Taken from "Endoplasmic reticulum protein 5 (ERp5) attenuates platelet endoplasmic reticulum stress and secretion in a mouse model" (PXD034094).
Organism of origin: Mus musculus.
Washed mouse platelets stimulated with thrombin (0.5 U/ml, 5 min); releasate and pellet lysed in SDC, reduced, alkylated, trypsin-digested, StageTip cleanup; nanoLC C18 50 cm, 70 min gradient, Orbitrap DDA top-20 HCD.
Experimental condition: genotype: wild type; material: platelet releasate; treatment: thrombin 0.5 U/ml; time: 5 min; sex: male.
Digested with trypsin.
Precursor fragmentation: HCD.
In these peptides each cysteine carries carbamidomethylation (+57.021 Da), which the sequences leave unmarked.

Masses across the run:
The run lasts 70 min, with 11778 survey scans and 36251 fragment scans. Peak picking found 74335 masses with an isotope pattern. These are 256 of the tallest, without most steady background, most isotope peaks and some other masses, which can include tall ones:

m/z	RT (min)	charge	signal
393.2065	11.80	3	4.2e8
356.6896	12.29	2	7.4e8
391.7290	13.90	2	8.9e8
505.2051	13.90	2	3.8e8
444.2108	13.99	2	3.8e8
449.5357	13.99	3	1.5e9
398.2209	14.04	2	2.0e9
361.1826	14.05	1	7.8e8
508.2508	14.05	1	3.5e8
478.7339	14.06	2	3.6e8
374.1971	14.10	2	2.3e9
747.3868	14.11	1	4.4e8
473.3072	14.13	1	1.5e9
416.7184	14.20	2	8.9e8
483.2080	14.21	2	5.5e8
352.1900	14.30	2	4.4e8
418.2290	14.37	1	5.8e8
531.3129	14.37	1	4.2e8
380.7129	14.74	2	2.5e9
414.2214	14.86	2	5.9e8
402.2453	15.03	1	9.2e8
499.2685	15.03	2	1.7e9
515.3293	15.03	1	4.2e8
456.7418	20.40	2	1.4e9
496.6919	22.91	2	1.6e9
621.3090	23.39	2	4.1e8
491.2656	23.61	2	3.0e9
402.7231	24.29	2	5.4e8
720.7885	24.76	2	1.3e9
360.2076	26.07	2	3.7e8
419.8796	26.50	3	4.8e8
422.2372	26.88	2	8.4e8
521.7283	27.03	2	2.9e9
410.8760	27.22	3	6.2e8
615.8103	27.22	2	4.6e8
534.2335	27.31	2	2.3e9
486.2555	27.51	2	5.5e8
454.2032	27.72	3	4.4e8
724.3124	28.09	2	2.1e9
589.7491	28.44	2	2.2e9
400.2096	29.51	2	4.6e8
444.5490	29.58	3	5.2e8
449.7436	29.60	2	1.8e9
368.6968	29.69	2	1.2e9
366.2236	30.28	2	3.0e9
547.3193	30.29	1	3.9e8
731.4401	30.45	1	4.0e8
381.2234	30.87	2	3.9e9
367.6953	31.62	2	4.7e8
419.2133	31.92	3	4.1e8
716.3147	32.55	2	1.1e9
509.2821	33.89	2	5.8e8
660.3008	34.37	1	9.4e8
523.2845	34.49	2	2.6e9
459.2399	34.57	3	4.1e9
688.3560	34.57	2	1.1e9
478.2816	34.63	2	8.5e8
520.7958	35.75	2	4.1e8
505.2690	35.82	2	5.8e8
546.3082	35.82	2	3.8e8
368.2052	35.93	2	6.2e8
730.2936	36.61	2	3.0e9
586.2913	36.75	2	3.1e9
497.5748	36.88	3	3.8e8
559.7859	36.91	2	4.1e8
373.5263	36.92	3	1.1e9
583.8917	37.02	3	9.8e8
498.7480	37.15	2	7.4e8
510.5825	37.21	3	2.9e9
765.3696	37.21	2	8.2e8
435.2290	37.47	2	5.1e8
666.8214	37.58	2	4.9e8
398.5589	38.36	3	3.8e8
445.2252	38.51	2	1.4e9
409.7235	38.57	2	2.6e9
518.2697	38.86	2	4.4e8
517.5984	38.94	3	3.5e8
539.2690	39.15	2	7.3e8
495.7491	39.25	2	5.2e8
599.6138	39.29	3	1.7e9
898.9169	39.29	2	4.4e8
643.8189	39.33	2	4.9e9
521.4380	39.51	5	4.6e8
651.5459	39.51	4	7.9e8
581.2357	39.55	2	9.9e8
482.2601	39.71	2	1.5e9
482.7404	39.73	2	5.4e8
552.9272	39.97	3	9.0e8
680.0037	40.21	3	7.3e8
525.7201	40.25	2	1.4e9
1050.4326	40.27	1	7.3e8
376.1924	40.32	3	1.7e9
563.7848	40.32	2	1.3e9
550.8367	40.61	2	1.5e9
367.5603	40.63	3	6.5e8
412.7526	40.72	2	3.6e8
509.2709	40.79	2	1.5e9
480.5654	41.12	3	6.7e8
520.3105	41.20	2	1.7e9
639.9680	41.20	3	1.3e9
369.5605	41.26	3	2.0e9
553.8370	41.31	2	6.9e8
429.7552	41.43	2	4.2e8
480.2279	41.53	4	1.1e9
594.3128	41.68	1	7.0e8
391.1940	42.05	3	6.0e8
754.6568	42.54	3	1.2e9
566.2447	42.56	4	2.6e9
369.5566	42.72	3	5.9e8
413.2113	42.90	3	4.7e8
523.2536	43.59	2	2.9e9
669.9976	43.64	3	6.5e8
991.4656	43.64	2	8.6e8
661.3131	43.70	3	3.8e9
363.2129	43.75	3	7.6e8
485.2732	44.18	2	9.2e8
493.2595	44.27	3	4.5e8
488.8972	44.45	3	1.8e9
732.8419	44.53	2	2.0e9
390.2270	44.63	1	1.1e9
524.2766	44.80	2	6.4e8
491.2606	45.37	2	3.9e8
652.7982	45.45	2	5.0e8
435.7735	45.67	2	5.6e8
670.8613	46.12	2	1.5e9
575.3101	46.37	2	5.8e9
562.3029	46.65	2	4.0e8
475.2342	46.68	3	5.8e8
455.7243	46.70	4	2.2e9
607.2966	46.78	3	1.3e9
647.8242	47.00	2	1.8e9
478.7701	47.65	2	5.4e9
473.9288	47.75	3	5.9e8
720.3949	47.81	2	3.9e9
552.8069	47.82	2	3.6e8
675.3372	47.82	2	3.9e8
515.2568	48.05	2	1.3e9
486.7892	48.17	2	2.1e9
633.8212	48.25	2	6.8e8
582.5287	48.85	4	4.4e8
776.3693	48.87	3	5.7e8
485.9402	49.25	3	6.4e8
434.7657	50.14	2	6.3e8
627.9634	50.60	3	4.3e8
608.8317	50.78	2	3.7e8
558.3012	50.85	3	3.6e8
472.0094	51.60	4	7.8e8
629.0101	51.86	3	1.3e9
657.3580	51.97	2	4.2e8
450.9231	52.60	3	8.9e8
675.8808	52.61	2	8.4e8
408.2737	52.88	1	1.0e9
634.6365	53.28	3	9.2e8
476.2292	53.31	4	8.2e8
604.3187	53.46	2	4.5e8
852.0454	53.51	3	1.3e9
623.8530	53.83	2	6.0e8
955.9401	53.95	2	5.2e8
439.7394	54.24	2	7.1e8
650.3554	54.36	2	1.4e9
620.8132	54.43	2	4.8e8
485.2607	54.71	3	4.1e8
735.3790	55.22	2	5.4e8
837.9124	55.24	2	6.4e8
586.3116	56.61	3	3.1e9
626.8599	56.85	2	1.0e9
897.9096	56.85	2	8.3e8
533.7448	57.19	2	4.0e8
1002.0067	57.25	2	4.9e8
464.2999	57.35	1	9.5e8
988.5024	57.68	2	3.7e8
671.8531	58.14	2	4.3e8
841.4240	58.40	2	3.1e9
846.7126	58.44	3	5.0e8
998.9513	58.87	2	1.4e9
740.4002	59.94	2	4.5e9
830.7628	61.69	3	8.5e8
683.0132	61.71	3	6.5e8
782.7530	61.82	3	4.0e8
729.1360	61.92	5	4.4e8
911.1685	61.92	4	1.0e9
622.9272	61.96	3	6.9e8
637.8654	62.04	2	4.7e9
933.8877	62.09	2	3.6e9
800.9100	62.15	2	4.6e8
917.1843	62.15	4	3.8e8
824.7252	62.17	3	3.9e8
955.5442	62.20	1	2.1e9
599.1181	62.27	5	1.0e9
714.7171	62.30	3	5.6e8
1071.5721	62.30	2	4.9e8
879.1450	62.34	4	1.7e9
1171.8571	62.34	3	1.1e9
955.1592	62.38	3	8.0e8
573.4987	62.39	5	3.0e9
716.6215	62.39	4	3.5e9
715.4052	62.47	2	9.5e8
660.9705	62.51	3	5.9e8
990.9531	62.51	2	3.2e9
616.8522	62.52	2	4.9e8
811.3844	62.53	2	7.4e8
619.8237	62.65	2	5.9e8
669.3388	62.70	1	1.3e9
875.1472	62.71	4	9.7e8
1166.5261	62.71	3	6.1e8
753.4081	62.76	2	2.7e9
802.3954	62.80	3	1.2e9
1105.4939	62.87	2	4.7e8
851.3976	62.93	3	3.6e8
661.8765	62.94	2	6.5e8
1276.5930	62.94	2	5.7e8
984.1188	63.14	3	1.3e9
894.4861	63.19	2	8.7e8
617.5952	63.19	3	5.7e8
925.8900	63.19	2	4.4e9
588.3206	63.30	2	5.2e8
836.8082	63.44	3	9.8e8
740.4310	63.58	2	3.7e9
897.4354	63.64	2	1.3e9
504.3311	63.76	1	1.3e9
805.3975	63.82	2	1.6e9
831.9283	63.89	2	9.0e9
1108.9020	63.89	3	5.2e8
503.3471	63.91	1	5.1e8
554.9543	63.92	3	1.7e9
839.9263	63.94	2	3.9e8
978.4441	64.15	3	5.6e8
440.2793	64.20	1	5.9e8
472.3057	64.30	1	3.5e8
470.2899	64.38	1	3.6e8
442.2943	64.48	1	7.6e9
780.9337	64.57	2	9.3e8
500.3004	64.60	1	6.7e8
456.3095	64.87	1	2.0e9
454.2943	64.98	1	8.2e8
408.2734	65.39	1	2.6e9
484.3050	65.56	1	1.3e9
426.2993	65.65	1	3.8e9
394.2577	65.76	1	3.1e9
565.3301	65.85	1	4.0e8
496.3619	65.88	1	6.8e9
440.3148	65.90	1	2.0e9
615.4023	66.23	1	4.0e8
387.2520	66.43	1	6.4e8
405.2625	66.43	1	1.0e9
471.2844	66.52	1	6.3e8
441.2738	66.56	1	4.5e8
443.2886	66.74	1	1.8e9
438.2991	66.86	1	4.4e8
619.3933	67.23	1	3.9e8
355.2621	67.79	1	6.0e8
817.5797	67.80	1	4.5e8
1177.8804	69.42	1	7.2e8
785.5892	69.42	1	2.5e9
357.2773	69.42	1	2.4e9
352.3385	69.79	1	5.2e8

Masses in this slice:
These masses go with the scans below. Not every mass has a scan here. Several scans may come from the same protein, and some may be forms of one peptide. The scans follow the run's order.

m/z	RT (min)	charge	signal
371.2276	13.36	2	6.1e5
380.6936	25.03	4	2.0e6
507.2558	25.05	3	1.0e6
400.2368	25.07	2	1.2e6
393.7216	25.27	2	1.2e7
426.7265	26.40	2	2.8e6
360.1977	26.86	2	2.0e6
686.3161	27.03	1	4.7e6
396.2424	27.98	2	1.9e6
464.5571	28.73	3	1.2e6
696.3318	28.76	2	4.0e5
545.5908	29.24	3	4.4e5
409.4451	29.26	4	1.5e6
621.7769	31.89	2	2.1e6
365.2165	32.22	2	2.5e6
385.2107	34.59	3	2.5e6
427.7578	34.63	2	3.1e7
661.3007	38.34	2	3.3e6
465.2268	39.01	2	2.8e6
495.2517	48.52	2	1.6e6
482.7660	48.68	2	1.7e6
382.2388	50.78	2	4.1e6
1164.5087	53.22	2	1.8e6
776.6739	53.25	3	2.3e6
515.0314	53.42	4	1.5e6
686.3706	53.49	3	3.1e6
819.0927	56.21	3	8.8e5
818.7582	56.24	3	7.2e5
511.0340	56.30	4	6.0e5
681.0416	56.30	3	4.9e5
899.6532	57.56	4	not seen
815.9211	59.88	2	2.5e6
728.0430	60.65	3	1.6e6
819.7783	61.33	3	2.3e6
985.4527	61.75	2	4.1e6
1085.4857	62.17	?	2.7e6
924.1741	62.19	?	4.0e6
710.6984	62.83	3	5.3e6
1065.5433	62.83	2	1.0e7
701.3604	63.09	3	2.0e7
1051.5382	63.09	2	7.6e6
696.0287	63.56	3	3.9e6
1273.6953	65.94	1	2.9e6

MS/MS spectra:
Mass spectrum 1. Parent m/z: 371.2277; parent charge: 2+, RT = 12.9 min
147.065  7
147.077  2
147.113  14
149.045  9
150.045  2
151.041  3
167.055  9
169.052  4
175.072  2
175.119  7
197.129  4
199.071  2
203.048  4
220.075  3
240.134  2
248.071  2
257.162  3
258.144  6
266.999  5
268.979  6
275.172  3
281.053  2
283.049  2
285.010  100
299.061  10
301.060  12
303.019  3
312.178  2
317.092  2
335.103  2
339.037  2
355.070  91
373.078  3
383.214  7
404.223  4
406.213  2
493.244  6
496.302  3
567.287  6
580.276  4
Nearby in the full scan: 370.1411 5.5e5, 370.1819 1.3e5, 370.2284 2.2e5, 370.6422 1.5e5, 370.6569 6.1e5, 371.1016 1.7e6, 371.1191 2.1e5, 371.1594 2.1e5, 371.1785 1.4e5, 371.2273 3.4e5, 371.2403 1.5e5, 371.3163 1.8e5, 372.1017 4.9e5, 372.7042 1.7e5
Putative peptide: none found

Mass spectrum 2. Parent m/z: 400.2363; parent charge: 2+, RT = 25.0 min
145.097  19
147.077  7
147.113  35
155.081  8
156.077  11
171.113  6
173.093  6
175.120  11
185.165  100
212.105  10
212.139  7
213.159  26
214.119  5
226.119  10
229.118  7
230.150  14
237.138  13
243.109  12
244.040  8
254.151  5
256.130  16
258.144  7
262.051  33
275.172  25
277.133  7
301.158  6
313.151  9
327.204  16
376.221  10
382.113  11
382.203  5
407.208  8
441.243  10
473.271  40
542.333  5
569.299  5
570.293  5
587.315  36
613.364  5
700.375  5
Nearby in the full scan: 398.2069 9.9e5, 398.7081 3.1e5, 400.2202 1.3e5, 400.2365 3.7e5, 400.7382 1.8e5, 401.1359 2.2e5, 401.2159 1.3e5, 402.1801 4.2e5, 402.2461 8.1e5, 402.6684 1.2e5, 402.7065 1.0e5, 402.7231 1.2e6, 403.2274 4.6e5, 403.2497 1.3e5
Putative peptide: LVNPTKQ - very likely, 85% / something unlisted - long shot, 15%
Ions assigned: 147.08 (y1), 185.17 (a2), 212.11 (internal-NP), 212.14 (internal-TK-18), 213.16 (b2), 214.12 (internal-VN), 230.15 (internal-TK), 237.14 (y4(2+)), 258.14 (y2-17), 275.17 (y2), 313.15 (internal-NPT), 327.20 (b3), 376.22 (y3), 441.24 (internal-NPTK), 473.27 (y4), 569.30 (y5-18), 570.29 (y5-17), 587.32 (y5)

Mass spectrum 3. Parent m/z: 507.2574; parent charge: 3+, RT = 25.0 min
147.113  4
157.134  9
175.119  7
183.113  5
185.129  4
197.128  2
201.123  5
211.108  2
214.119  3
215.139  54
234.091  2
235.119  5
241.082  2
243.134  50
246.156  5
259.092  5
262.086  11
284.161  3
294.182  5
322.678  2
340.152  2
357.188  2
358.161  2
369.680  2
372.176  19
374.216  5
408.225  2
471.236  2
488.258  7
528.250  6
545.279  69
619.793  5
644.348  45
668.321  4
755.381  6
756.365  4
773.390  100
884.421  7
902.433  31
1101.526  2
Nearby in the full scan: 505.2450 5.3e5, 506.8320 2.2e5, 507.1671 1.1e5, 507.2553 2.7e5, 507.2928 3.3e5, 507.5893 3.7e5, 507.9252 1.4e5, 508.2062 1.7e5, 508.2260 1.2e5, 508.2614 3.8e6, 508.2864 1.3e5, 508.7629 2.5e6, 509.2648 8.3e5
Putative peptide: LAPHQQDEYYKK - very likely, 90%
Ions assigned: 147.11 (y1), 157.13 (a2), 185.13 (b2), 619.79 (y9(2+)), 668.32 (y10(2+)), 1101.53 (y8)

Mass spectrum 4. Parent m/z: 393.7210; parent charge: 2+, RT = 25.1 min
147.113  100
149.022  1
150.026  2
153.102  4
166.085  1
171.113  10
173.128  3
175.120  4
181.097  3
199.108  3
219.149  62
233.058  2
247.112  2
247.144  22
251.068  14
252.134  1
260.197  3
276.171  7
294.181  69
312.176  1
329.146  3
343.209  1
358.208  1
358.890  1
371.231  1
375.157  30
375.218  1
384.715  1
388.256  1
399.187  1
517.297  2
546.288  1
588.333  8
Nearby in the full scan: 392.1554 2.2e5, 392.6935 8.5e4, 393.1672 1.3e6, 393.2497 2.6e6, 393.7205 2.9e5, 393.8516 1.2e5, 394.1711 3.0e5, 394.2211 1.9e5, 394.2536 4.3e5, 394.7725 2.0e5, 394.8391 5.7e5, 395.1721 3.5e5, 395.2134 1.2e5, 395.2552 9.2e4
Putative peptide: unknown

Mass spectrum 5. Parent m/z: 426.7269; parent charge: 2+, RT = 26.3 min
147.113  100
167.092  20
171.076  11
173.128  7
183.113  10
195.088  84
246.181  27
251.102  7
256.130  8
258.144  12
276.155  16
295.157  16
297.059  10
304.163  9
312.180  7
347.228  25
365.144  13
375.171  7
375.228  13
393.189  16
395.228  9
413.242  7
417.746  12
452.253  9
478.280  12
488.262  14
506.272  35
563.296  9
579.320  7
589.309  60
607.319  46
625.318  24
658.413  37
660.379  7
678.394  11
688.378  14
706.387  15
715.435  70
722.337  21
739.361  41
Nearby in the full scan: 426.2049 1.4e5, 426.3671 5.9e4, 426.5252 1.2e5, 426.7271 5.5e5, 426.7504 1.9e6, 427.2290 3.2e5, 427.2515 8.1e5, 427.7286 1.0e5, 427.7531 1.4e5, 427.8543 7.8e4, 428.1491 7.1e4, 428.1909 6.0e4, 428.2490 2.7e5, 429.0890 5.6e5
Putative peptide: INSYVEK - very likely, 90%
Ions assigned: 147.11 (y1), 258.14 (y2-18), 276.16 (y2), 365.14 (internal-NSY), 375.23 (y3), 625.32 (y5), 722.34 (y6-17), 739.36 (y6)

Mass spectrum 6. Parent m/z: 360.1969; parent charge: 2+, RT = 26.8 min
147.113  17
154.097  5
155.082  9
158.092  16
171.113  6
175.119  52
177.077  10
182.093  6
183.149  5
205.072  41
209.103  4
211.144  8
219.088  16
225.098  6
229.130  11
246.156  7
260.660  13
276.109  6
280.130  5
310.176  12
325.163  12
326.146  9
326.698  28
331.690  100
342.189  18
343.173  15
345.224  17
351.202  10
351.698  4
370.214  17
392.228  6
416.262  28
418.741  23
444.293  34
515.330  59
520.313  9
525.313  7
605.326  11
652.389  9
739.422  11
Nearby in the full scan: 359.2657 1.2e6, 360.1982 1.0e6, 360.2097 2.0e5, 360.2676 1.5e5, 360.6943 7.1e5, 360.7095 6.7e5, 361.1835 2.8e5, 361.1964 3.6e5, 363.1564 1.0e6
Putative peptide: not identified

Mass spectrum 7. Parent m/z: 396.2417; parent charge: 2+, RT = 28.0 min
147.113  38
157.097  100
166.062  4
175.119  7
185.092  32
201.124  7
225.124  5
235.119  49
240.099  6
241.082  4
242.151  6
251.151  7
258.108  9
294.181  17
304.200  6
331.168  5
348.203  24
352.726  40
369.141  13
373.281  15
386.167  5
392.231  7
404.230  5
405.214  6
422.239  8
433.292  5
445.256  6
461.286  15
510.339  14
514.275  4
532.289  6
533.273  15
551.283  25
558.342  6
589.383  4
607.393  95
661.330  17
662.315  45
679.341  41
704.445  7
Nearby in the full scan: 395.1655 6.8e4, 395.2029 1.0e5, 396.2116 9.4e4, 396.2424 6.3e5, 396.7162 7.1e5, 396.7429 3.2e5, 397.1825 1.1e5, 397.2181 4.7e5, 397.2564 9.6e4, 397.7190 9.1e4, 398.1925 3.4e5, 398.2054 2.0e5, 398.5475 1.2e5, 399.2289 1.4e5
Putative peptide: SPPHLIK - near certain, 99%
Ions assigned: 147.11 (y1), 157.10 (a2), 185.09 (b2), 235.12 (internal-PH), 251.15 (internal-HL), 304.20 (y5(2+)), 348.20 (internal-PHL), 352.73 (y6(2+)), 373.28 (y3), 445.26 (internal-PPHL), 461.29 (internal-PHLI), 510.34 (y4), 514.28 (b5-18), 532.29 (b5), 558.34 (internal-PPHLI), 607.39 (y5), 704.45 (y6)

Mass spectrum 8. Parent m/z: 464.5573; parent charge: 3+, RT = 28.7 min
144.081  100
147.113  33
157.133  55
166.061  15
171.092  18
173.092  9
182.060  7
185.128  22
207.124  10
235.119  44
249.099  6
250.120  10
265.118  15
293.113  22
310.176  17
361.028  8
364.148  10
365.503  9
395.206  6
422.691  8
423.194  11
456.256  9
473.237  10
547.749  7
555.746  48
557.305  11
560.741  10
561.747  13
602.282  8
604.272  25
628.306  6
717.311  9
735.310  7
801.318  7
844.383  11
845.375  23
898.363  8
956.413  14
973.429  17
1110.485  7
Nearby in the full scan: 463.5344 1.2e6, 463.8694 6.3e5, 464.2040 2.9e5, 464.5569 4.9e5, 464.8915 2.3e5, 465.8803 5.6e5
Compared with scan 3, this peptide measures about 128.10 Da lighter. Recurring here: that scan's b2 and y1. Shifted by that mass, divided by the ion's charge: scan 3's y8 to 973.43 (y7 here), y9(2+) to 555.75 (y8(2+) here), y10(2+) to 604.27 (y9(2+) here).
Putative peptide: LAPHQQDEYYK - near certain, 99%
Ions assigned: 147.11 (y1), 157.13 (a2), 185.13 (b2), 207.12 (internal-PH-28), 235.12 (internal-PH), 265.12 (internal-EY-28), 293.11 (internal-EY), 310.18 (y2), 473.24 (y3), 555.75 (y8(2+)), 602.28 (y4), 604.27 (y9(2+)), 717.31 (y5), 735.31 (internal-PHQQDE), 845.38 (y6), 973.43 (y7), 1110.49 (y8)

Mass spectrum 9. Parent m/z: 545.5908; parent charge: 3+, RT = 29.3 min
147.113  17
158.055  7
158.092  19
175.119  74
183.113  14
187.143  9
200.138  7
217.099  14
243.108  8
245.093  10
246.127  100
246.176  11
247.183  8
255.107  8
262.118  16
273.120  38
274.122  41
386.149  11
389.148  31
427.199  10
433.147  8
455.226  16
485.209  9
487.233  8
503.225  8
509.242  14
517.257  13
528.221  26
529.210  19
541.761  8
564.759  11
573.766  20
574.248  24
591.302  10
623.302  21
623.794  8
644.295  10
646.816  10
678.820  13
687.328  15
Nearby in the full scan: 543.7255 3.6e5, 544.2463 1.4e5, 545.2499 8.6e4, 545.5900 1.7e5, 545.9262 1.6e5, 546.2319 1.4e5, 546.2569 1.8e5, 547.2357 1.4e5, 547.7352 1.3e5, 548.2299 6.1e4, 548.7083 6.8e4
Putative peptide: FNQVESDKLHM[Oxidation]DR - near certain, 99%
Ions assigned: 158.09 (y1-17), 175.12 (y1), 245.09 (b2-17), 262.12 (b2), 273.12 (y2-17), 509.24 (y8(2+)), 564.76 (y9-18(2+)), 573.77 (y9(2+)), 574.25 (y4), 591.30 (y10-64(2+)), 623.30 (y10(2+)), 678.82 (y11-17(2+)), 687.33 (y5)

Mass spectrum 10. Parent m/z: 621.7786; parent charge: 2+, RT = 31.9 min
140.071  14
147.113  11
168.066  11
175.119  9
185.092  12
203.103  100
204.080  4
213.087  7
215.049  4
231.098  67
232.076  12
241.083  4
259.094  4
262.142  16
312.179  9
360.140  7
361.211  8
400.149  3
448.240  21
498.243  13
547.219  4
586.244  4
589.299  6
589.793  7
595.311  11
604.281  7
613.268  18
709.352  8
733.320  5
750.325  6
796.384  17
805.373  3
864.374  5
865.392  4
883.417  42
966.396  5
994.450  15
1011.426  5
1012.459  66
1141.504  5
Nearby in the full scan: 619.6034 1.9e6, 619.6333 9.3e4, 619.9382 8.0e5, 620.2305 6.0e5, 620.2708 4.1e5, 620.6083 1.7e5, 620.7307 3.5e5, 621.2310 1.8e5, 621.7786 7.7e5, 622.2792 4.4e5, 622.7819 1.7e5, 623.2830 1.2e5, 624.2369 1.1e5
Putative peptide: TEESSNFSVDK - near certain, 99%
Ions assigned: 147.11 (y1), 203.10 (a2), 213.09 (b2-18), 231.10 (b2), 241.08 (internal-EE-18), 259.09 (internal-EE), 262.14 (y2), 360.14 (b3), 361.21 (y3), 448.24 (y4), 595.31 (y5), 613.27 (precursor-17(2+)), 709.35 (y6), 796.38 (y7), 883.42 (y8), 994.45 (y9-18), 1012.46 (y9), 1141.50 (y10)

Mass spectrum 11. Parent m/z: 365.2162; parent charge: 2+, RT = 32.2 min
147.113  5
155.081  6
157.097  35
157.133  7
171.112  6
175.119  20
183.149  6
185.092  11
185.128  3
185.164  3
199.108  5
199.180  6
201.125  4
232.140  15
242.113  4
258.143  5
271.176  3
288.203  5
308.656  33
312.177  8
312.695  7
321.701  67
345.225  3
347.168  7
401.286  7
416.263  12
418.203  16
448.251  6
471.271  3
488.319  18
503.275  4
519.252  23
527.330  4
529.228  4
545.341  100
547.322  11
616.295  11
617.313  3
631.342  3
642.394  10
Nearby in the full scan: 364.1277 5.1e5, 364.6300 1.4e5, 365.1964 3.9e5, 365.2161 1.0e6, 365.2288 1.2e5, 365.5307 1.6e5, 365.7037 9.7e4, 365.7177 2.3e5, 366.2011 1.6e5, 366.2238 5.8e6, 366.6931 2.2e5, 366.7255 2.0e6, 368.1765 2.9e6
Putative peptide: SPGSLIR - near certain, 99%
Ions assigned: 155.08 (internal-PG), 157.10 (a2), 175.12 (y1), 185.09 (b2), 201.13 (internal-SL), 242.11 (b3), 258.14 (internal-GSL), 271.18 (y2-17), 288.20 (y2), 312.70 (y6-18(2+)), 321.70 (y6(2+)), 401.29 (y3), 488.32 (y4), 527.33 (y5-18), 545.34 (y5), 642.39 (y6)

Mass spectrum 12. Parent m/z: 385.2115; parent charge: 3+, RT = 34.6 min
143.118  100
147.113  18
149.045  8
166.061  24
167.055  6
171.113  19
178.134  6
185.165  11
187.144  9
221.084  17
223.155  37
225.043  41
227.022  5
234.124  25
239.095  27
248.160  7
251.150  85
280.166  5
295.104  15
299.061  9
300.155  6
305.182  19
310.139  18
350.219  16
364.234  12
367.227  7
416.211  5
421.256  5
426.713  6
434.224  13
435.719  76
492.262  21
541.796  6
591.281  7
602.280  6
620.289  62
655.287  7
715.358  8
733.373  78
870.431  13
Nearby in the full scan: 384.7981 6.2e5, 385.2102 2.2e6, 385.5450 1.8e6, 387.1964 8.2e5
Putative peptide: AVLHIGEEGTK - near certain, 99%
Ions assigned: 143.12 (a2), 147.11 (y1), 171.11 (b2), 223.16 (internal-LH-28), 248.16 (y2), 251.15 (internal-LH), 300.16 (internal-IGE), 305.18 (y3), 350.22 (internal-VLH), 364.23 (internal-LHI), 416.21 (y4-18), 421.26 (b4), 426.71 (y8-18(2+)), 434.22 (y4), 435.72 (y8(2+)), 492.26 (y9(2+)), 541.80 (y10(2+)), 602.28 (y6-18), 620.29 (y6), 715.36 (y7-18), 733.37 (y7), 870.43 (y8)

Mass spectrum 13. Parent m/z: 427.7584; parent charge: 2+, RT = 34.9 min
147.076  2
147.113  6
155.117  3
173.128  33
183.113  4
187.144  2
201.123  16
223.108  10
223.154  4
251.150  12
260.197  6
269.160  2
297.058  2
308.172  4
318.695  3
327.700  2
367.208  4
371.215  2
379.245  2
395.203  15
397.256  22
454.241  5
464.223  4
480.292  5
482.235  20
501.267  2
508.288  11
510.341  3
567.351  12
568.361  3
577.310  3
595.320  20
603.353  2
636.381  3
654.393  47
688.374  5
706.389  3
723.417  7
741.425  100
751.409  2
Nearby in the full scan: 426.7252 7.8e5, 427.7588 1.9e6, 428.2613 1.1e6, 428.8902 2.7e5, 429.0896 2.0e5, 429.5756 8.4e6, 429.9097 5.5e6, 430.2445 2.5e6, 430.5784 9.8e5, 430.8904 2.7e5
Putative peptide: LKHESLK - likely, 65% / something unlisted - long shot, 35%
Ions assigned: 147.11 (y1), 260.20 (y2), 371.22 (y6(2+)), 379.25 (b3), 395.20 (internal-KHE), 480.29 (a4), 482.24 (internal-KHES), 508.29 (b4), 577.31 (b5-18), 595.32 (b5), 723.42 (y6-18), 741.43 (y6)

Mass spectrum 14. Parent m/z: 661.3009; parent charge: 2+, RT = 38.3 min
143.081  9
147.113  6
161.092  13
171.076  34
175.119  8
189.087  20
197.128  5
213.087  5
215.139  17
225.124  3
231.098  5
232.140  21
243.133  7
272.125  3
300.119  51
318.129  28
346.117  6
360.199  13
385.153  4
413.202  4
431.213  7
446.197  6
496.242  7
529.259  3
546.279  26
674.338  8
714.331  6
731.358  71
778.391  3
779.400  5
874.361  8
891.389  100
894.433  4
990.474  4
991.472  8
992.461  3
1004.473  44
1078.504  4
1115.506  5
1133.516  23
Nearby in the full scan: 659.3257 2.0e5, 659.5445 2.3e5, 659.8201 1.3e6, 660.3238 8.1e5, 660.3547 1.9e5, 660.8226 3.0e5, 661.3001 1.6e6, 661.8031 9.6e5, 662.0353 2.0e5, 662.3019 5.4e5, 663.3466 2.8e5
Putative peptide: STELCGQWQGR - near certain, 99%
Ions assigned: 161.09 (a2), 171.08 (b2-18), 175.12 (y1), 189.09 (b2), 213.09 (internal-TE-18), 215.14 (internal-EL-28), 225.12 (internal-EL-18), 231.10 (internal-TE), 232.14 (y2), 243.13 (internal-EL), 300.12 (b3-18), 318.13 (b3), 346.12 (internal-CGQ), 360.20 (y3), 413.20 (b4-18), 431.21 (b4), 446.20 (y7(2+)), 546.28 (y4), 674.34 (y5), 714.33 (y6-17), 731.36 (y6), 874.36 (y7-17), 891.39 (y7), 1004.47 (y8), 1115.51 (y9-18), 1133.52 (y9)

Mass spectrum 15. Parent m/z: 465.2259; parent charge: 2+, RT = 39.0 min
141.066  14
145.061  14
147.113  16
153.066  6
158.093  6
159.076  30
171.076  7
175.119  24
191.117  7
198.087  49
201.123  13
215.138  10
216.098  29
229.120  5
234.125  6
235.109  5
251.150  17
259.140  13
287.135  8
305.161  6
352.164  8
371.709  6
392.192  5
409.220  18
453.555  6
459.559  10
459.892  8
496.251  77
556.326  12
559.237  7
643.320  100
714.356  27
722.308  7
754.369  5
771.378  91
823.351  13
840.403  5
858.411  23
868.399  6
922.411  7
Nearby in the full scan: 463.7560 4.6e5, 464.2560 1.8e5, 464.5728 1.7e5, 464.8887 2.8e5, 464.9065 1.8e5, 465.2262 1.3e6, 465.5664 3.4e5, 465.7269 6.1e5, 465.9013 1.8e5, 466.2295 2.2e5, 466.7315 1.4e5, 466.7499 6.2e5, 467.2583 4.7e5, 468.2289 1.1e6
Putative peptide: ASGAFSSFR - near certain, 99%
Ions assigned: 141.07 (b2-18), 145.06 (internal-SG), 158.09 (y1-17), 159.08 (b2), 175.12 (y1), 198.09 (b3-18), 216.10 (b3), 235.11 (internal-FS), 259.14 (a4), 287.14 (b4), 305.16 (y2-17), 392.19 (y3-17), 409.22 (y3), 496.25 (y4), 643.32 (y5), 714.36 (y6), 771.38 (y7), 840.40 (y8-18), 858.41 (y8)

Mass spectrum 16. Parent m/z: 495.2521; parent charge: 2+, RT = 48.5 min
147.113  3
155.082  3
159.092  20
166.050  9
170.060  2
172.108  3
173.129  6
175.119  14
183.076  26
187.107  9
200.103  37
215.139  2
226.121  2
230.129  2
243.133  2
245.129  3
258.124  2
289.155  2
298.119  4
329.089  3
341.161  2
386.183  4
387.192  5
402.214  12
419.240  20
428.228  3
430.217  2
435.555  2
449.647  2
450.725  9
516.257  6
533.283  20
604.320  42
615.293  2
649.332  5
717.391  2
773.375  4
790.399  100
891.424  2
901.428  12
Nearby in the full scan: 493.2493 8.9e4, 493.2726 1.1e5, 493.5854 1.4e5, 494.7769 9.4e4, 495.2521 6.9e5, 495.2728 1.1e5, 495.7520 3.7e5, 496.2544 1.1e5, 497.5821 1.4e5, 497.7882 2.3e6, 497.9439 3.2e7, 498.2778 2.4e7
Putative peptide: AQWANPFR - near certain, 99%
Ions assigned: 159.09 (immonium W), 172.11 (a2), 175.12 (y1), 183.08 (b2-17), 200.10 (b2), 230.13 (internal-WA-28), 245.13 (internal-PF), 258.12 (internal-WA), 386.18 (b3), 387.19 (y6-17(2+)), 402.21 (y3-17), 419.24 (y3), 516.26 (y4-17), 533.28 (y4), 604.32 (y5), 773.38 (y6-17), 790.40 (y6), 901.43 (y7-17)

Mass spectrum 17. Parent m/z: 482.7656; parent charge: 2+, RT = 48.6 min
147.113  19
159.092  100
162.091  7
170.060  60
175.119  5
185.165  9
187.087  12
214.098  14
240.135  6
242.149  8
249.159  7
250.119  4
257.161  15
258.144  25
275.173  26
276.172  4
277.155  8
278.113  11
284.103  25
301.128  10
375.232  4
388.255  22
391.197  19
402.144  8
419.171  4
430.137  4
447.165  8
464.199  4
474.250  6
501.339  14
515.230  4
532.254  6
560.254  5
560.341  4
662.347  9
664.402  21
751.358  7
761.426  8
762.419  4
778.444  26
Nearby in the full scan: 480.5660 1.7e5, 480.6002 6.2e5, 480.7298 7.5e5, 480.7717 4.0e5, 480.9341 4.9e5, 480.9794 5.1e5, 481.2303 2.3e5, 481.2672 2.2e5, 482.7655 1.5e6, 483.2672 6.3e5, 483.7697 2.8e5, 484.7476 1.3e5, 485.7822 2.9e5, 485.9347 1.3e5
Putative peptide: WNYLLQK - near certain, 99%
Ions assigned: 147.11 (y1), 159.09 (immonium W), 242.15 (internal-LQ), 249.16 (internal-YL-28), 250.12 (internal-NY-28), 257.16 (y2-18), 258.14 (y2-17), 275.17 (y2), 277.16 (internal-YL), 278.11 (internal-NY), 284.10 (b2-17), 301.13 (b2), 388.26 (y3), 391.20 (internal-NYL), 447.17 (b3-17), 474.25 (precursor-17(2+)), 501.34 (y4), 560.25 (b4-17), 664.40 (y5), 761.43 (y6-17), 778.44 (y6)

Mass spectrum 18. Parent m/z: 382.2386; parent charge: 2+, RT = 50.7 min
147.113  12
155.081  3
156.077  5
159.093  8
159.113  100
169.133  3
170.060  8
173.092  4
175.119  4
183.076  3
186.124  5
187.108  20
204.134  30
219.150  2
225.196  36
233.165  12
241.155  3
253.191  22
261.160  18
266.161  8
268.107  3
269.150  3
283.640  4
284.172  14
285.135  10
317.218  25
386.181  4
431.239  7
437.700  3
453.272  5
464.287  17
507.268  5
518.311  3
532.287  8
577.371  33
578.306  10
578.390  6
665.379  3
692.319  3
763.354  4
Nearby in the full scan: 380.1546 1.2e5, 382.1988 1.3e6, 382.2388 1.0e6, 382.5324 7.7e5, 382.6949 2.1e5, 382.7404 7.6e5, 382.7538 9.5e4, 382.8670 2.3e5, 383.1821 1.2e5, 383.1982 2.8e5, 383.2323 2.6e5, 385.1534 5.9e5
Putative peptide: SVLFLGK - near certain, 99%
Ions assigned: 147.11 (y1), 159.11 (a2), 186.12 (y2-18), 187.11 (b2), 204.13 (y2), 233.17 (internal-LF-28), 261.16 (internal-LF), 317.22 (y3), 464.29 (y4), 577.37 (y5)

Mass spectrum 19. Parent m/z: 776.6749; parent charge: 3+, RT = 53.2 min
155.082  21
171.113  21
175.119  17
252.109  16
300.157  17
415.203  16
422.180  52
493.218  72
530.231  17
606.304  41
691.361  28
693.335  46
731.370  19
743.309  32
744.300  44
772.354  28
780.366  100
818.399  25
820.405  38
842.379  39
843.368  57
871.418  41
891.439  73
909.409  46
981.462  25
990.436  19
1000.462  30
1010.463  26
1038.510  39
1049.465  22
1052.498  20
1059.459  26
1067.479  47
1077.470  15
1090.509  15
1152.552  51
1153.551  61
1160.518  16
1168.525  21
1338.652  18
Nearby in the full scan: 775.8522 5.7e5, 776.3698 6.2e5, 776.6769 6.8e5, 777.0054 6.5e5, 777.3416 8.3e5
Putative peptide: GPIM[Oxidation]LDEVECTGTESSLASCR - near certain, 99%
Ions assigned: 155.08 (b2), 175.12 (y1), 415.20 (b4), 422.18 (y3), 493.22 (y4), 606.30 (y5), 693.34 (y6), 772.35 (b7), 780.37 (y7), 871.42 (b8), 909.41 (y8), 1000.46 (b9), 1010.46 (y9), 1049.47 (y10-18), 1067.48 (y10), 1168.53 (y11)
Further peaks fit a co-eluting peptide: NHYQAEVFSVNFAESEEAKK (3+), giving 252.11 (b2), 691.36 (y6), 743.31 (b6), 820.41 (y7), 842.38 (b7), 891.44 (y8), 1038.51 (y9), 1152.55 (y10), 1338.65 (y12)

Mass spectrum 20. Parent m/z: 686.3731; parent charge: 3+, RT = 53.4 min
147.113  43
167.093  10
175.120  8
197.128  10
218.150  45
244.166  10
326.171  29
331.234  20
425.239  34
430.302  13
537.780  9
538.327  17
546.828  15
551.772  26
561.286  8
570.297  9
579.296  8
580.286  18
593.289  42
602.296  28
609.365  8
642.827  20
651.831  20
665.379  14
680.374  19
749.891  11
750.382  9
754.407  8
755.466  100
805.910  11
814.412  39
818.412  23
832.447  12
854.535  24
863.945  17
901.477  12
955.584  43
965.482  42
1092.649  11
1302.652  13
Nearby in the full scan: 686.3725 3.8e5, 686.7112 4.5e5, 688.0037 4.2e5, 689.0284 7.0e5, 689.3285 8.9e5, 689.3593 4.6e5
Putative peptide: KTM[Oxidation]QALEFHTVPVEVLAK - near certain, 99%
Ions assigned: 147.11 (y1), 197.13 (internal-VP), 218.15 (y2), 326.17 (internal-PVE), 331.23 (y3), 425.24 (internal-VPVE), 430.30 (y4), 538.33 (internal-PVEVL), 546.83 (y10(2+)), 551.77 (b9(2+)), 593.29 (b10-18(2+)), 602.30 (b10(2+)), 609.37 (internal-PVEVLA), 642.83 (b11-18(2+)), 651.83 (b11(2+)), 680.37 (precursor-18(3+)), 749.89 (b13(2+)), 754.41 (b7-64), 755.47 (y7), 814.41 (b14(2+)), 818.41 (b7), 854.54 (y8), 863.95 (b15(2+)), 901.48 (b8-64), 955.58 (y9), 965.48 (b8), 1092.65 (y10), 1302.65 (b11)

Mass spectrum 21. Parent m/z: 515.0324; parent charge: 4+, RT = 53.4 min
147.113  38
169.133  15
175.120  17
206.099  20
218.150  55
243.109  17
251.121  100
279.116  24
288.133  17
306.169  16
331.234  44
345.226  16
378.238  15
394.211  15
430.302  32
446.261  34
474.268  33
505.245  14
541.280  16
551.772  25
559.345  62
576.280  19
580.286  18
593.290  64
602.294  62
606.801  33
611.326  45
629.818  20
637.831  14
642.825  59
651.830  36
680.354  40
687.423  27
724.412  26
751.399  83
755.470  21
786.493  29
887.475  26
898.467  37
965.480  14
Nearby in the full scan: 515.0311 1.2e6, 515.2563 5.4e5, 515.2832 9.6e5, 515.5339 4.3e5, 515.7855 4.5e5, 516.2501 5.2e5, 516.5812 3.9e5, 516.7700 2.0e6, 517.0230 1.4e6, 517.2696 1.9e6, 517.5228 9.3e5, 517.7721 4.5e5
The same neutral mass as scan 20, in a different charge state and at about the same time. Shared peaks include that scan's b9(2+), b10(2+), b11(2+), y1, y2, y3, y4 and y7.
Putative peptide: KTM[Oxidation]QALEFHTVPVEVLAK - near certain, 99%
Ions assigned: 147.11 (y1), 218.15 (y2), 331.23 (y3), 378.24 (y7(2+)), 430.30 (y4), 505.25 (b4), 551.77 (b9(2+)), 559.35 (y5), 576.28 (b5), 593.29 (b10-18(2+)), 602.29 (b10(2+)), 642.83 (b11-18(2+)), 651.83 (b11(2+)), 755.47 (y7), 965.48 (b8)

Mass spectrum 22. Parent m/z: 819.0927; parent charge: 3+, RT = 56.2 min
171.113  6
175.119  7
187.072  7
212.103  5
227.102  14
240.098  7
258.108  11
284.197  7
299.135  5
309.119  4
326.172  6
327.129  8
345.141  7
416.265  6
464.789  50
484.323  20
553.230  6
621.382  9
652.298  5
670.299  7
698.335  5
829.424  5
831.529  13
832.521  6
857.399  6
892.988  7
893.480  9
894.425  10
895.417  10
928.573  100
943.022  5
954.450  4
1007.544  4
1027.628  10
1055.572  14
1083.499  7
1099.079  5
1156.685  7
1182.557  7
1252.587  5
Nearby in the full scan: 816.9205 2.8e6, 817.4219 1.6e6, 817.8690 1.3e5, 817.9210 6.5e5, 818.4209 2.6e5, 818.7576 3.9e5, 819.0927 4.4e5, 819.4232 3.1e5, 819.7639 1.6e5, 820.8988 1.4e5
Putative peptide: EGASPEVGSLDQQEVPPLHPVIR at M+1 - near certain, 99%
Ions assigned: 175.12 (y1), 187.07 (b2), 227.10 (internal-PE), 240.10 (b3-18), 258.11 (b3), 326.17 (internal-PEV), 327.13 (b4-18), 345.14 (b4), 416.27 (y7(2+)), 464.79 (y8(2+)), 484.32 (y4), 553.23 (b6-18), 621.38 (y5), 652.30 (b7-18), 670.30 (b7), 831.53 (y7), 892.99 (y16(2+)), 928.57 (y8), 1027.63 (y9), 1055.57 (y19(2+)), 1099.08 (y20(2+)), 1156.69 (y10)

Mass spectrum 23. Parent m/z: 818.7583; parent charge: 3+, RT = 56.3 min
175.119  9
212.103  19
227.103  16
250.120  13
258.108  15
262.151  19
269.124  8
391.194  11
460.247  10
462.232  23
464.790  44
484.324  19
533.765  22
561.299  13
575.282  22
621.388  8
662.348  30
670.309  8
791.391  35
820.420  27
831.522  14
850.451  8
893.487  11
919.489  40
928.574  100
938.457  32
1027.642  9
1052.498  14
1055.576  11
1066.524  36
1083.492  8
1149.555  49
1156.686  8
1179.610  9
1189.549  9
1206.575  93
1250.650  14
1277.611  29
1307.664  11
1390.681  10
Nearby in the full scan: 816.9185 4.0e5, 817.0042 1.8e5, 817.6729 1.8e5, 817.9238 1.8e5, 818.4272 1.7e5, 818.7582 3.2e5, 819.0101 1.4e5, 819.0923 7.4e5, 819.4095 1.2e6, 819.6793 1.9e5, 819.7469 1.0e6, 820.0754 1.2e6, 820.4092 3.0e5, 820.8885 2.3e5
Putative peptide: EGASPEVGSLDQQEVPPLHPVIR - very likely, 90%
Ions assigned: 175.12 (y1), 258.11 (b3), 464.79 (y8(2+)), 484.32 (y4), 621.39 (y5), 670.31 (b7), 831.52 (y7), 928.57 (y8), 1027.64 (y9), 1055.58 (y19(2+)), 1156.69 (y10)

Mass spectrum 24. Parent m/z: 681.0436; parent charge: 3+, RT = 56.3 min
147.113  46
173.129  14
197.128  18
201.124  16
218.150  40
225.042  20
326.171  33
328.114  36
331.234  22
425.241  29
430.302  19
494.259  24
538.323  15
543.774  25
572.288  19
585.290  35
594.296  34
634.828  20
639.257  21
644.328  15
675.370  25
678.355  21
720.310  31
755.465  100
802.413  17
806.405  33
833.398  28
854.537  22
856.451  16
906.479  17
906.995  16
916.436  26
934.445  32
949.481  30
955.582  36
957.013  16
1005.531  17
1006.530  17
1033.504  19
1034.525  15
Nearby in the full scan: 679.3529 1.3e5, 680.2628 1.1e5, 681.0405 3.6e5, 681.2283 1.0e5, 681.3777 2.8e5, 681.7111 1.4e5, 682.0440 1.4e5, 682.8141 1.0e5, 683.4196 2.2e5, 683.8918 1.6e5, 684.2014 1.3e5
Against scan 20, the neutral mass is about 15.99 Da lighter. The peaks in common include scan 20's y1, y2, y3, y4, y7, y8 and y9. Moved by the same mass, divided by the ion's charge: scan 20's b7 to 802.41, b8 to 949.48, b9(2+) to 543.77, b10(2+) to 594.30.
Putative peptide: KTMQALEFHTVPVEVLAK - near certain, 99%
Ions assigned: 147.11 (y1), 197.13 (internal-VP), 201.12 (y2-17), 218.15 (y2), 326.17 (internal-PVE), 331.23 (y3), 425.24 (internal-VPVE), 430.30 (y4), 538.32 (internal-PVEVL), 543.77 (b9(2+)), 585.29 (b10-18(2+)), 594.30 (b10(2+)), 634.83 (b11-18(2+)), 675.37 (precursor-17(3+)), 755.47 (y7), 802.41 (b7), 854.54 (y8), 949.48 (b8), 955.58 (y9), 957.01 (y17(2+))

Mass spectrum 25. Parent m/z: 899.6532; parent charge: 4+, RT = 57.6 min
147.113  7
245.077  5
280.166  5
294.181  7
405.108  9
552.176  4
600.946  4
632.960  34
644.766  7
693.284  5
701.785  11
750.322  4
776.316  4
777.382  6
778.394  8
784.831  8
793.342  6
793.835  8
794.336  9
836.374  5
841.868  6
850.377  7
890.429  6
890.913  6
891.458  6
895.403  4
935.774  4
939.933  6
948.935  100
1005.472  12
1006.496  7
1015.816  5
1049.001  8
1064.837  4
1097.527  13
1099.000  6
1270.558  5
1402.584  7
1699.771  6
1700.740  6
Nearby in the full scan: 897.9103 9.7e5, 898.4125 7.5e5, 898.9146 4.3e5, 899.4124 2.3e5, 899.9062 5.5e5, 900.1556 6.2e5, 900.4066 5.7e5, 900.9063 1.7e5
Putative peptide: no peptide assigned

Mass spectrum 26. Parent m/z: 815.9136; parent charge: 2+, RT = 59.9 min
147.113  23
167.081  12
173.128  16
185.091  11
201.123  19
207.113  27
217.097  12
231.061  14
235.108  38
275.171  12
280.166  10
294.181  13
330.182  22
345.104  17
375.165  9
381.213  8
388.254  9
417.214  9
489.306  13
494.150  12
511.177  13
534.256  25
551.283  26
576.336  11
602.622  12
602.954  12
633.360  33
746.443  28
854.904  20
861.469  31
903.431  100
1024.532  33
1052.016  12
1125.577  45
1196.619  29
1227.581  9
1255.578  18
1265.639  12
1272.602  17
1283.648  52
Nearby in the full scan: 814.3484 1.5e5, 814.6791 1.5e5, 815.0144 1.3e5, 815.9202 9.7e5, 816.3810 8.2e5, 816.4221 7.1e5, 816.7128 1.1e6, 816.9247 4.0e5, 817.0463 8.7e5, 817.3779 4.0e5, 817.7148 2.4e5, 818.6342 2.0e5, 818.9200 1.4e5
Putative peptide: FSISATYDLGSTLQK - very likely, 90%
Ions assigned: 147.11 (y1), 173.13 (internal-SI-28), 201.12 (internal-SI), 207.11 (a2), 217.10 (b2-18), 235.11 (b2), 275.17 (y2), 330.18 (b3-18), 388.25 (y3), 417.21 (b4-18), 489.31 (y4), 576.34 (y5), 633.36 (y6), 746.44 (y7), 861.47 (y8), 1024.53 (y9), 1125.58 (y10), 1196.62 (y11), 1265.64 (y12-18), 1283.65 (y12)

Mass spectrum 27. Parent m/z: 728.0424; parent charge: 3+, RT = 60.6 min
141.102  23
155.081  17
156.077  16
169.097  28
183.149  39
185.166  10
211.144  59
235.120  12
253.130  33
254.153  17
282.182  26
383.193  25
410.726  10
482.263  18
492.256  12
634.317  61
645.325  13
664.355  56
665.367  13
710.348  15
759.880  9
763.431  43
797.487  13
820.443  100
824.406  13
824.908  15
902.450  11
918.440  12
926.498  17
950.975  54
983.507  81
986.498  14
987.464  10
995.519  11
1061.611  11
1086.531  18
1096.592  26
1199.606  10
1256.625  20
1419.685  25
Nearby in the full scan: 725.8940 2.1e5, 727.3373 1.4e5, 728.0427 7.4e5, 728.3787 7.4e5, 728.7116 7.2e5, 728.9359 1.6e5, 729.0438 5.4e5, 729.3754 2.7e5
Putative peptide: LPAPGVEVYCLYGVGRPTPH - near certain, 99%
Ions assigned: 141.10 (internal-PA-28), 155.08 (internal-PG), 156.08 (y1), 169.10 (internal-PA), 183.15 (a2), 211.14 (b2), 235.12 (y2-18), 253.13 (y2), 282.18 (b3), 383.19 (internal-PGVE), 410.73 (y8(2+)), 482.26 (internal-PGVEV), 492.26 (y9(2+)), 634.32 (y17(3+)), 645.33 (internal-PGVEVY), 710.35 (y12(2+)), 759.88 (y13(2+)), 763.43 (b8), 820.44 (y8), 824.41 (y14(2+)), 824.91 (y14(2+) 13C), 902.45 (y16(2+)), 926.50 (b9), 950.98 (y17(2+)), 983.51 (y9), 986.50 (y18(2+)), 1086.53 (b10), 1096.59 (y10), 1199.61 (b11), 1256.63 (y11), 1419.69 (b13)

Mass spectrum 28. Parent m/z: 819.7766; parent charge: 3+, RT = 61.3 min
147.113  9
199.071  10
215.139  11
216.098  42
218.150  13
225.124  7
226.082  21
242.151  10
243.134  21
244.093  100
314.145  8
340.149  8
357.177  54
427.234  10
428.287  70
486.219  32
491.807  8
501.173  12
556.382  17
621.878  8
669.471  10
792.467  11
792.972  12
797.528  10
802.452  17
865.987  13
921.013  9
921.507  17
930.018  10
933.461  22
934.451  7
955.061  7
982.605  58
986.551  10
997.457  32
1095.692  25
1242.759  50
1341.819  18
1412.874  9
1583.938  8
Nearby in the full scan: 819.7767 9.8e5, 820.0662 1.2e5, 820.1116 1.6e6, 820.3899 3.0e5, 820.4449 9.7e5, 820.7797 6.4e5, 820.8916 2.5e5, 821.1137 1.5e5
Putative peptide: NELELQM[Oxidation]GNAVFIGQQLKPLAK - near certain, 99%
Ions assigned: 147.11 (y1), 215.14 (internal-EL-28), 216.10 (a2), 218.15 (y2), 225.12 (internal-EL-18), 226.08 (b2-18), 242.15 (internal-LQ), 243.13 (internal-EL), 244.09 (b2), 314.15 (internal-GQQ), 340.15 (b3-17), 357.18 (b3), 427.23 (internal-IGQQ), 428.29 (y4), 486.22 (b4), 491.81 (y9(2+)), 556.38 (y5), 621.88 (y11(2+)), 669.47 (y6), 792.47 (y15(2+)), 792.97 (y15(2+) 13C), 797.53 (y7), 865.99 (y16(2+)), 921.51 (y17-17(2+)), 930.02 (y17(2+)), 982.61 (y9), 986.55 (y18(2+)), 1095.69 (y10), 1242.76 (y11), 1341.82 (y12), 1412.87 (y13), 1583.94 (y15)

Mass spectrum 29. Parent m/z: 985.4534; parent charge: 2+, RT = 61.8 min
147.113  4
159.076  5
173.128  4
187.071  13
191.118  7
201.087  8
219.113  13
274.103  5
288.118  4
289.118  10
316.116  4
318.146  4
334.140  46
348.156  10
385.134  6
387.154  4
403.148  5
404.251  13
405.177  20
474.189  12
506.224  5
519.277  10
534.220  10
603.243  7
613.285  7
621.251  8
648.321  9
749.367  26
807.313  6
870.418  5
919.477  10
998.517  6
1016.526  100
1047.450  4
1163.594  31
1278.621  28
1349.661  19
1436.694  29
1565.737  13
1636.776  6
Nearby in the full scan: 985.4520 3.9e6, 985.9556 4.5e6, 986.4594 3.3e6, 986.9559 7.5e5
Putative peptide: DAFAESADFPGITEDSGLK - near certain, 99%
Ions assigned: 147.11 (y1), 159.08 (a2), 187.07 (b2), 191.12 (internal-AF-28), 201.09 (internal-AE), 219.11 (internal-AF), 274.10 (internal-SAD), 288.12 (internal-AES), 334.14 (b3), 348.16 (internal-FAE), 403.15 (internal-ESAD), 404.25 (y4), 405.18 (b4), 506.22 (a5), 519.28 (y5), 534.22 (b5), 603.24 (b6-18), 613.29 (internal-PGITED), 621.25 (b6), 648.32 (y6), 749.37 (y7), 807.31 (b8), 919.48 (y9), 998.52 (y10-18), 1016.53 (y10), 1163.59 (y11), 1278.62 (y12), 1349.66 (y13), 1436.69 (y14), 1565.74 (y15), 1636.78 (y16)

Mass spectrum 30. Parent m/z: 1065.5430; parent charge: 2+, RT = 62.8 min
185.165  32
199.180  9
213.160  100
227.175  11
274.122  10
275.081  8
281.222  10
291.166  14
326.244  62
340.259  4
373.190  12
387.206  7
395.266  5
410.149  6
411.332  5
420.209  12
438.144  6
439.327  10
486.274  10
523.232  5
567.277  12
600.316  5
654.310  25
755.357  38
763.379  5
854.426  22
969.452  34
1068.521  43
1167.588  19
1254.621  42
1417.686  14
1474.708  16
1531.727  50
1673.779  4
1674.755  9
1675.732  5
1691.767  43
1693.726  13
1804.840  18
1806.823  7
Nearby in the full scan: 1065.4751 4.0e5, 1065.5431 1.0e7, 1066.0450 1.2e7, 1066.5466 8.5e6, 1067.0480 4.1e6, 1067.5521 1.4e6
Putative peptide: VLILCGGYSVVDVTSFEGSK - near certain, 99%
Ions assigned: 185.17 (a2), 199.18 (internal-LI-28), 213.16 (b2), 227.18 (internal-LI), 274.12 (internal-LC), 275.08 (internal-CGG), 291.17 (y3), 326.24 (b3), 340.26 (internal-LIL), 387.21 (internal-ILC), 411.33 (a4), 420.21 (y4), 438.14 (internal-CGGY), 439.33 (b4), 567.28 (y5), 654.31 (y6), 755.36 (y7), 854.43 (y8), 969.45 (y9), 1068.52 (y10), 1167.59 (y11), 1254.62 (y12), 1417.69 (y13), 1474.71 (y14), 1531.73 (y15), 1691.77 (y16), 1804.84 (y17)

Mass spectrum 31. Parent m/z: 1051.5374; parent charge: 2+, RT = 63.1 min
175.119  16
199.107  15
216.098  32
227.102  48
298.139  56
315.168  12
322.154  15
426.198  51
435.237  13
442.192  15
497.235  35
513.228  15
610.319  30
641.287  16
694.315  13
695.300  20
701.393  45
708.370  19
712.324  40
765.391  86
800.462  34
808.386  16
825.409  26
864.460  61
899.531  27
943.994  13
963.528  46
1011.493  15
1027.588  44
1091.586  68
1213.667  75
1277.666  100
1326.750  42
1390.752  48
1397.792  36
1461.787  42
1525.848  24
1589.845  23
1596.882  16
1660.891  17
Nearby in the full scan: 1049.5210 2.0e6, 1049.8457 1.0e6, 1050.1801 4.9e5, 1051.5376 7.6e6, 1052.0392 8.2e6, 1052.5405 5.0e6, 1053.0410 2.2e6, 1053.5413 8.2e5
Putative peptide: TNPEAQALWQVVGSSVIM[Oxidation]R - near certain, 99%
Ions assigned: 175.12 (y1), 199.11 (internal-PE-28), 216.10 (b2), 227.10 (internal-PE), 298.14 (internal-PEA), 322.15 (y2), 426.20 (internal-PEAQ), 435.24 (y3), 442.19 (b4), 497.24 (internal-PEAQA), 513.23 (b5), 610.32 (internal-PEAQAL), 641.29 (b6), 694.32 (b7-18), 695.30 (b7-17), 701.39 (y7-64), 708.37 (y6), 712.32 (b7), 765.39 (y7), 800.46 (y8-64), 808.39 (b8-17), 825.41 (b8), 864.46 (y8), 899.53 (y9-64), 943.99 (y17(2+)), 963.53 (y9), 1011.49 (b9), 1027.59 (y10-64), 1091.59 (y10), 1213.67 (y11-64), 1277.67 (y11), 1326.75 (y12-64), 1390.75 (y12), 1397.79 (y13-64), 1461.79 (y13), 1525.85 (y14-64), 1589.85 (y14), 1596.88 (y15-64), 1660.89 (y15)

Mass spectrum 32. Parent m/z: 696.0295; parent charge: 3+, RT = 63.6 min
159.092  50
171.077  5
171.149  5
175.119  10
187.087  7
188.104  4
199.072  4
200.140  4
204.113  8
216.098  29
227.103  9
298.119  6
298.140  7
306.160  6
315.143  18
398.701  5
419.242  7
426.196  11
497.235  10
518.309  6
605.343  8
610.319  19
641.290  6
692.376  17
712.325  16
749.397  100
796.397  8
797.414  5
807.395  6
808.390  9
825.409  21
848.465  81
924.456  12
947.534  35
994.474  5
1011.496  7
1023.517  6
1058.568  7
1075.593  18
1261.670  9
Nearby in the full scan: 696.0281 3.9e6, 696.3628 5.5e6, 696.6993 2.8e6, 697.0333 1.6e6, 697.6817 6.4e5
Relative to scan 31, the neutral mass is about 15.99 Da lighter. The peaks in common include that scan's b2, b6, b7, b8, b9 and y1. Moved by the same mass: that scan's y2 to 306.16, y3 to 419.24, y6 to 692.38, y7 to 749.40, y8 to 848.47.
Putative peptide: TNPEAQALWQVVGSSVIMR - near certain, 99%
Ions assigned: 159.09 (immonium W), 175.12 (y1), 188.10 (a2), 199.07 (b2-17), 216.10 (b2), 227.10 (internal-PE), 298.14 (internal-PEA), 306.16 (y2), 315.14 (internal-WQ), 419.24 (y3), 426.20 (internal-PEAQ), 497.24 (internal-PEAQA), 518.31 (y4), 605.34 (y5), 610.32 (internal-PEAQAL), 641.29 (b6), 692.38 (y6), 712.33 (b7), 749.40 (y7), 797.41 (a8), 807.40 (b8-18), 808.39 (b8-17), 825.41 (b8), 848.47 (y8), 947.53 (y9), 1011.50 (b9), 1058.57 (y10-17), 1075.59 (y10), 1261.67 (y11)

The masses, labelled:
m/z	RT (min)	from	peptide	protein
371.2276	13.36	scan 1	not assigned	-
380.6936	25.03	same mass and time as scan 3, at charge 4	LAPHQQDEYYKK	Lcat
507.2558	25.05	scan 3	LAPHQQDEYYKK	Lcat
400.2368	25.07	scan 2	LVNPTKQ	Serpina7
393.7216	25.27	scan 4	not assigned	-
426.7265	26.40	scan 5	INSYVEK	Serpina7 (or a close relative)
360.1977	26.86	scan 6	not assigned	-
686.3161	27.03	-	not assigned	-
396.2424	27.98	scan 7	SPPHLIK	Galnt2 (or a close relative)
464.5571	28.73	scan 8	LAPHQQDEYYK	Lcat
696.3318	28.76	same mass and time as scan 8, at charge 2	LAPHQQDEYYK	Lcat
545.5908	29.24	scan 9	FNQVESDKLHM[Oxidation]DR	Galnt2
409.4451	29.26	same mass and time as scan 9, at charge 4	FNQVESDKLHM[Oxidation]DR	Galnt2
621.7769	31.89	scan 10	TEESSNFSVDK	Serpina7
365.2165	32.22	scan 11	SPGSLIR	Galnt2
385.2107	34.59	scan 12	AVLHIGEEGTK	Serpina7
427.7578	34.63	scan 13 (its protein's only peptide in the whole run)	LKHESLK (uncertain)	Mns1, if the peptide is right (rests on one peptide)
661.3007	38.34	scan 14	STELCGQWQGR	Lcat
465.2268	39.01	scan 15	ASGAFSSFR	Lgals3bp
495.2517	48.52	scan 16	AQWANPFR	Serpina7
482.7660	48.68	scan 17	WNYLLQK	Serpina7
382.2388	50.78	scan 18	SVLFLGK	Serpina7 (or a close relative)
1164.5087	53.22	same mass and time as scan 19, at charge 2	GPIM[Oxidation]LDEVECTGTESSLASCR	Lgals3bp
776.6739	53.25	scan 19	GPIM[Oxidation]LDEVECTGTESSLASCR	Lgals3bp
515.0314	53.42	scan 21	KTM[Oxidation]QALEFHTVPVEVLAK	Lgals3bp
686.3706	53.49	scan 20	KTM[Oxidation]QALEFHTVPVEVLAK	Lgals3bp
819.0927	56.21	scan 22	EGASPEVGSLDQQEVPPLHPVIR at M+1	Serpina7
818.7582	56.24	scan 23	EGASPEVGSLDQQEVPPLHPVIR	Serpina7
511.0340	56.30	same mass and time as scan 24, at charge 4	KTMQALEFHTVPVEVLAK	Lgals3bp
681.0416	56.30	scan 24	KTMQALEFHTVPVEVLAK	Lgals3bp
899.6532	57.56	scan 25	not assigned	-
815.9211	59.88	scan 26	FSISATYDLGSTLQK	Serpina7
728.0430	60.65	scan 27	LPAPGVEVYCLYGVGRPTPH	Lcat
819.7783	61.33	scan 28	NELELQM[Oxidation]GNAVFIGQQLKPLAK	Serpina7
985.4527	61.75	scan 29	DAFAESADFPGITEDSGLK	Serpina7
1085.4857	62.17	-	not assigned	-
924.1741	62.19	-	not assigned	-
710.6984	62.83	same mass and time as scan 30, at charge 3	VLILCGGYSVVDVTSFEGSK	Lgals3bp
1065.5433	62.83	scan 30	VLILCGGYSVVDVTSFEGSK	Lgals3bp
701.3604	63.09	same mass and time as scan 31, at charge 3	TNPEAQALWQVVGSSVIM[Oxidation]R	Lgals3bp
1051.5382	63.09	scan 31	TNPEAQALWQVVGSSVIM[Oxidation]R	Lgals3bp
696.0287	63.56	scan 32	TNPEAQALWQVVGSSVIMR	Lgals3bp
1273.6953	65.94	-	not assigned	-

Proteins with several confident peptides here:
- Scans 2, 5, 10, 12, 16, 17, 18, 22, 23, 26, 28 and 29: 11 peptides of Thyroxine-binding globulin (Serpina7, P61939). These scans cover residues 127-148, 176-182, 211-218, 222-232, 295-301, 311-325, 330-348, 356-389 and 405-418 of its 418 residues. 2 of the peptides could also come from a close relative.
- Scans 3, 8, 14 and 27: 4 peptides of Phosphatidylcholine-sterol acyltransferase (Lcat, P16301). These scans cover residues 172-183, 328-347 and 376-386 of its 438 residues.
- Scans 7, 9 and 11: 3 peptides of Polypeptide N-acetylgalactosaminyltransferase 2 (Galnt2, Q6PB93). These scans cover residues 103-115, 162-168 and 502-508 of its 570 residues. 1 of the peptides could also come from a close relative.
- Scans 15, 19, 20, 21, 24, 30, 31 and 32: 5 peptides of Galectin-3-binding protein (Lgals3bp, Q07797). These scans cover residues 84-104, 178-196, 376-393, 514-533 and 554-562 of its 577 residues.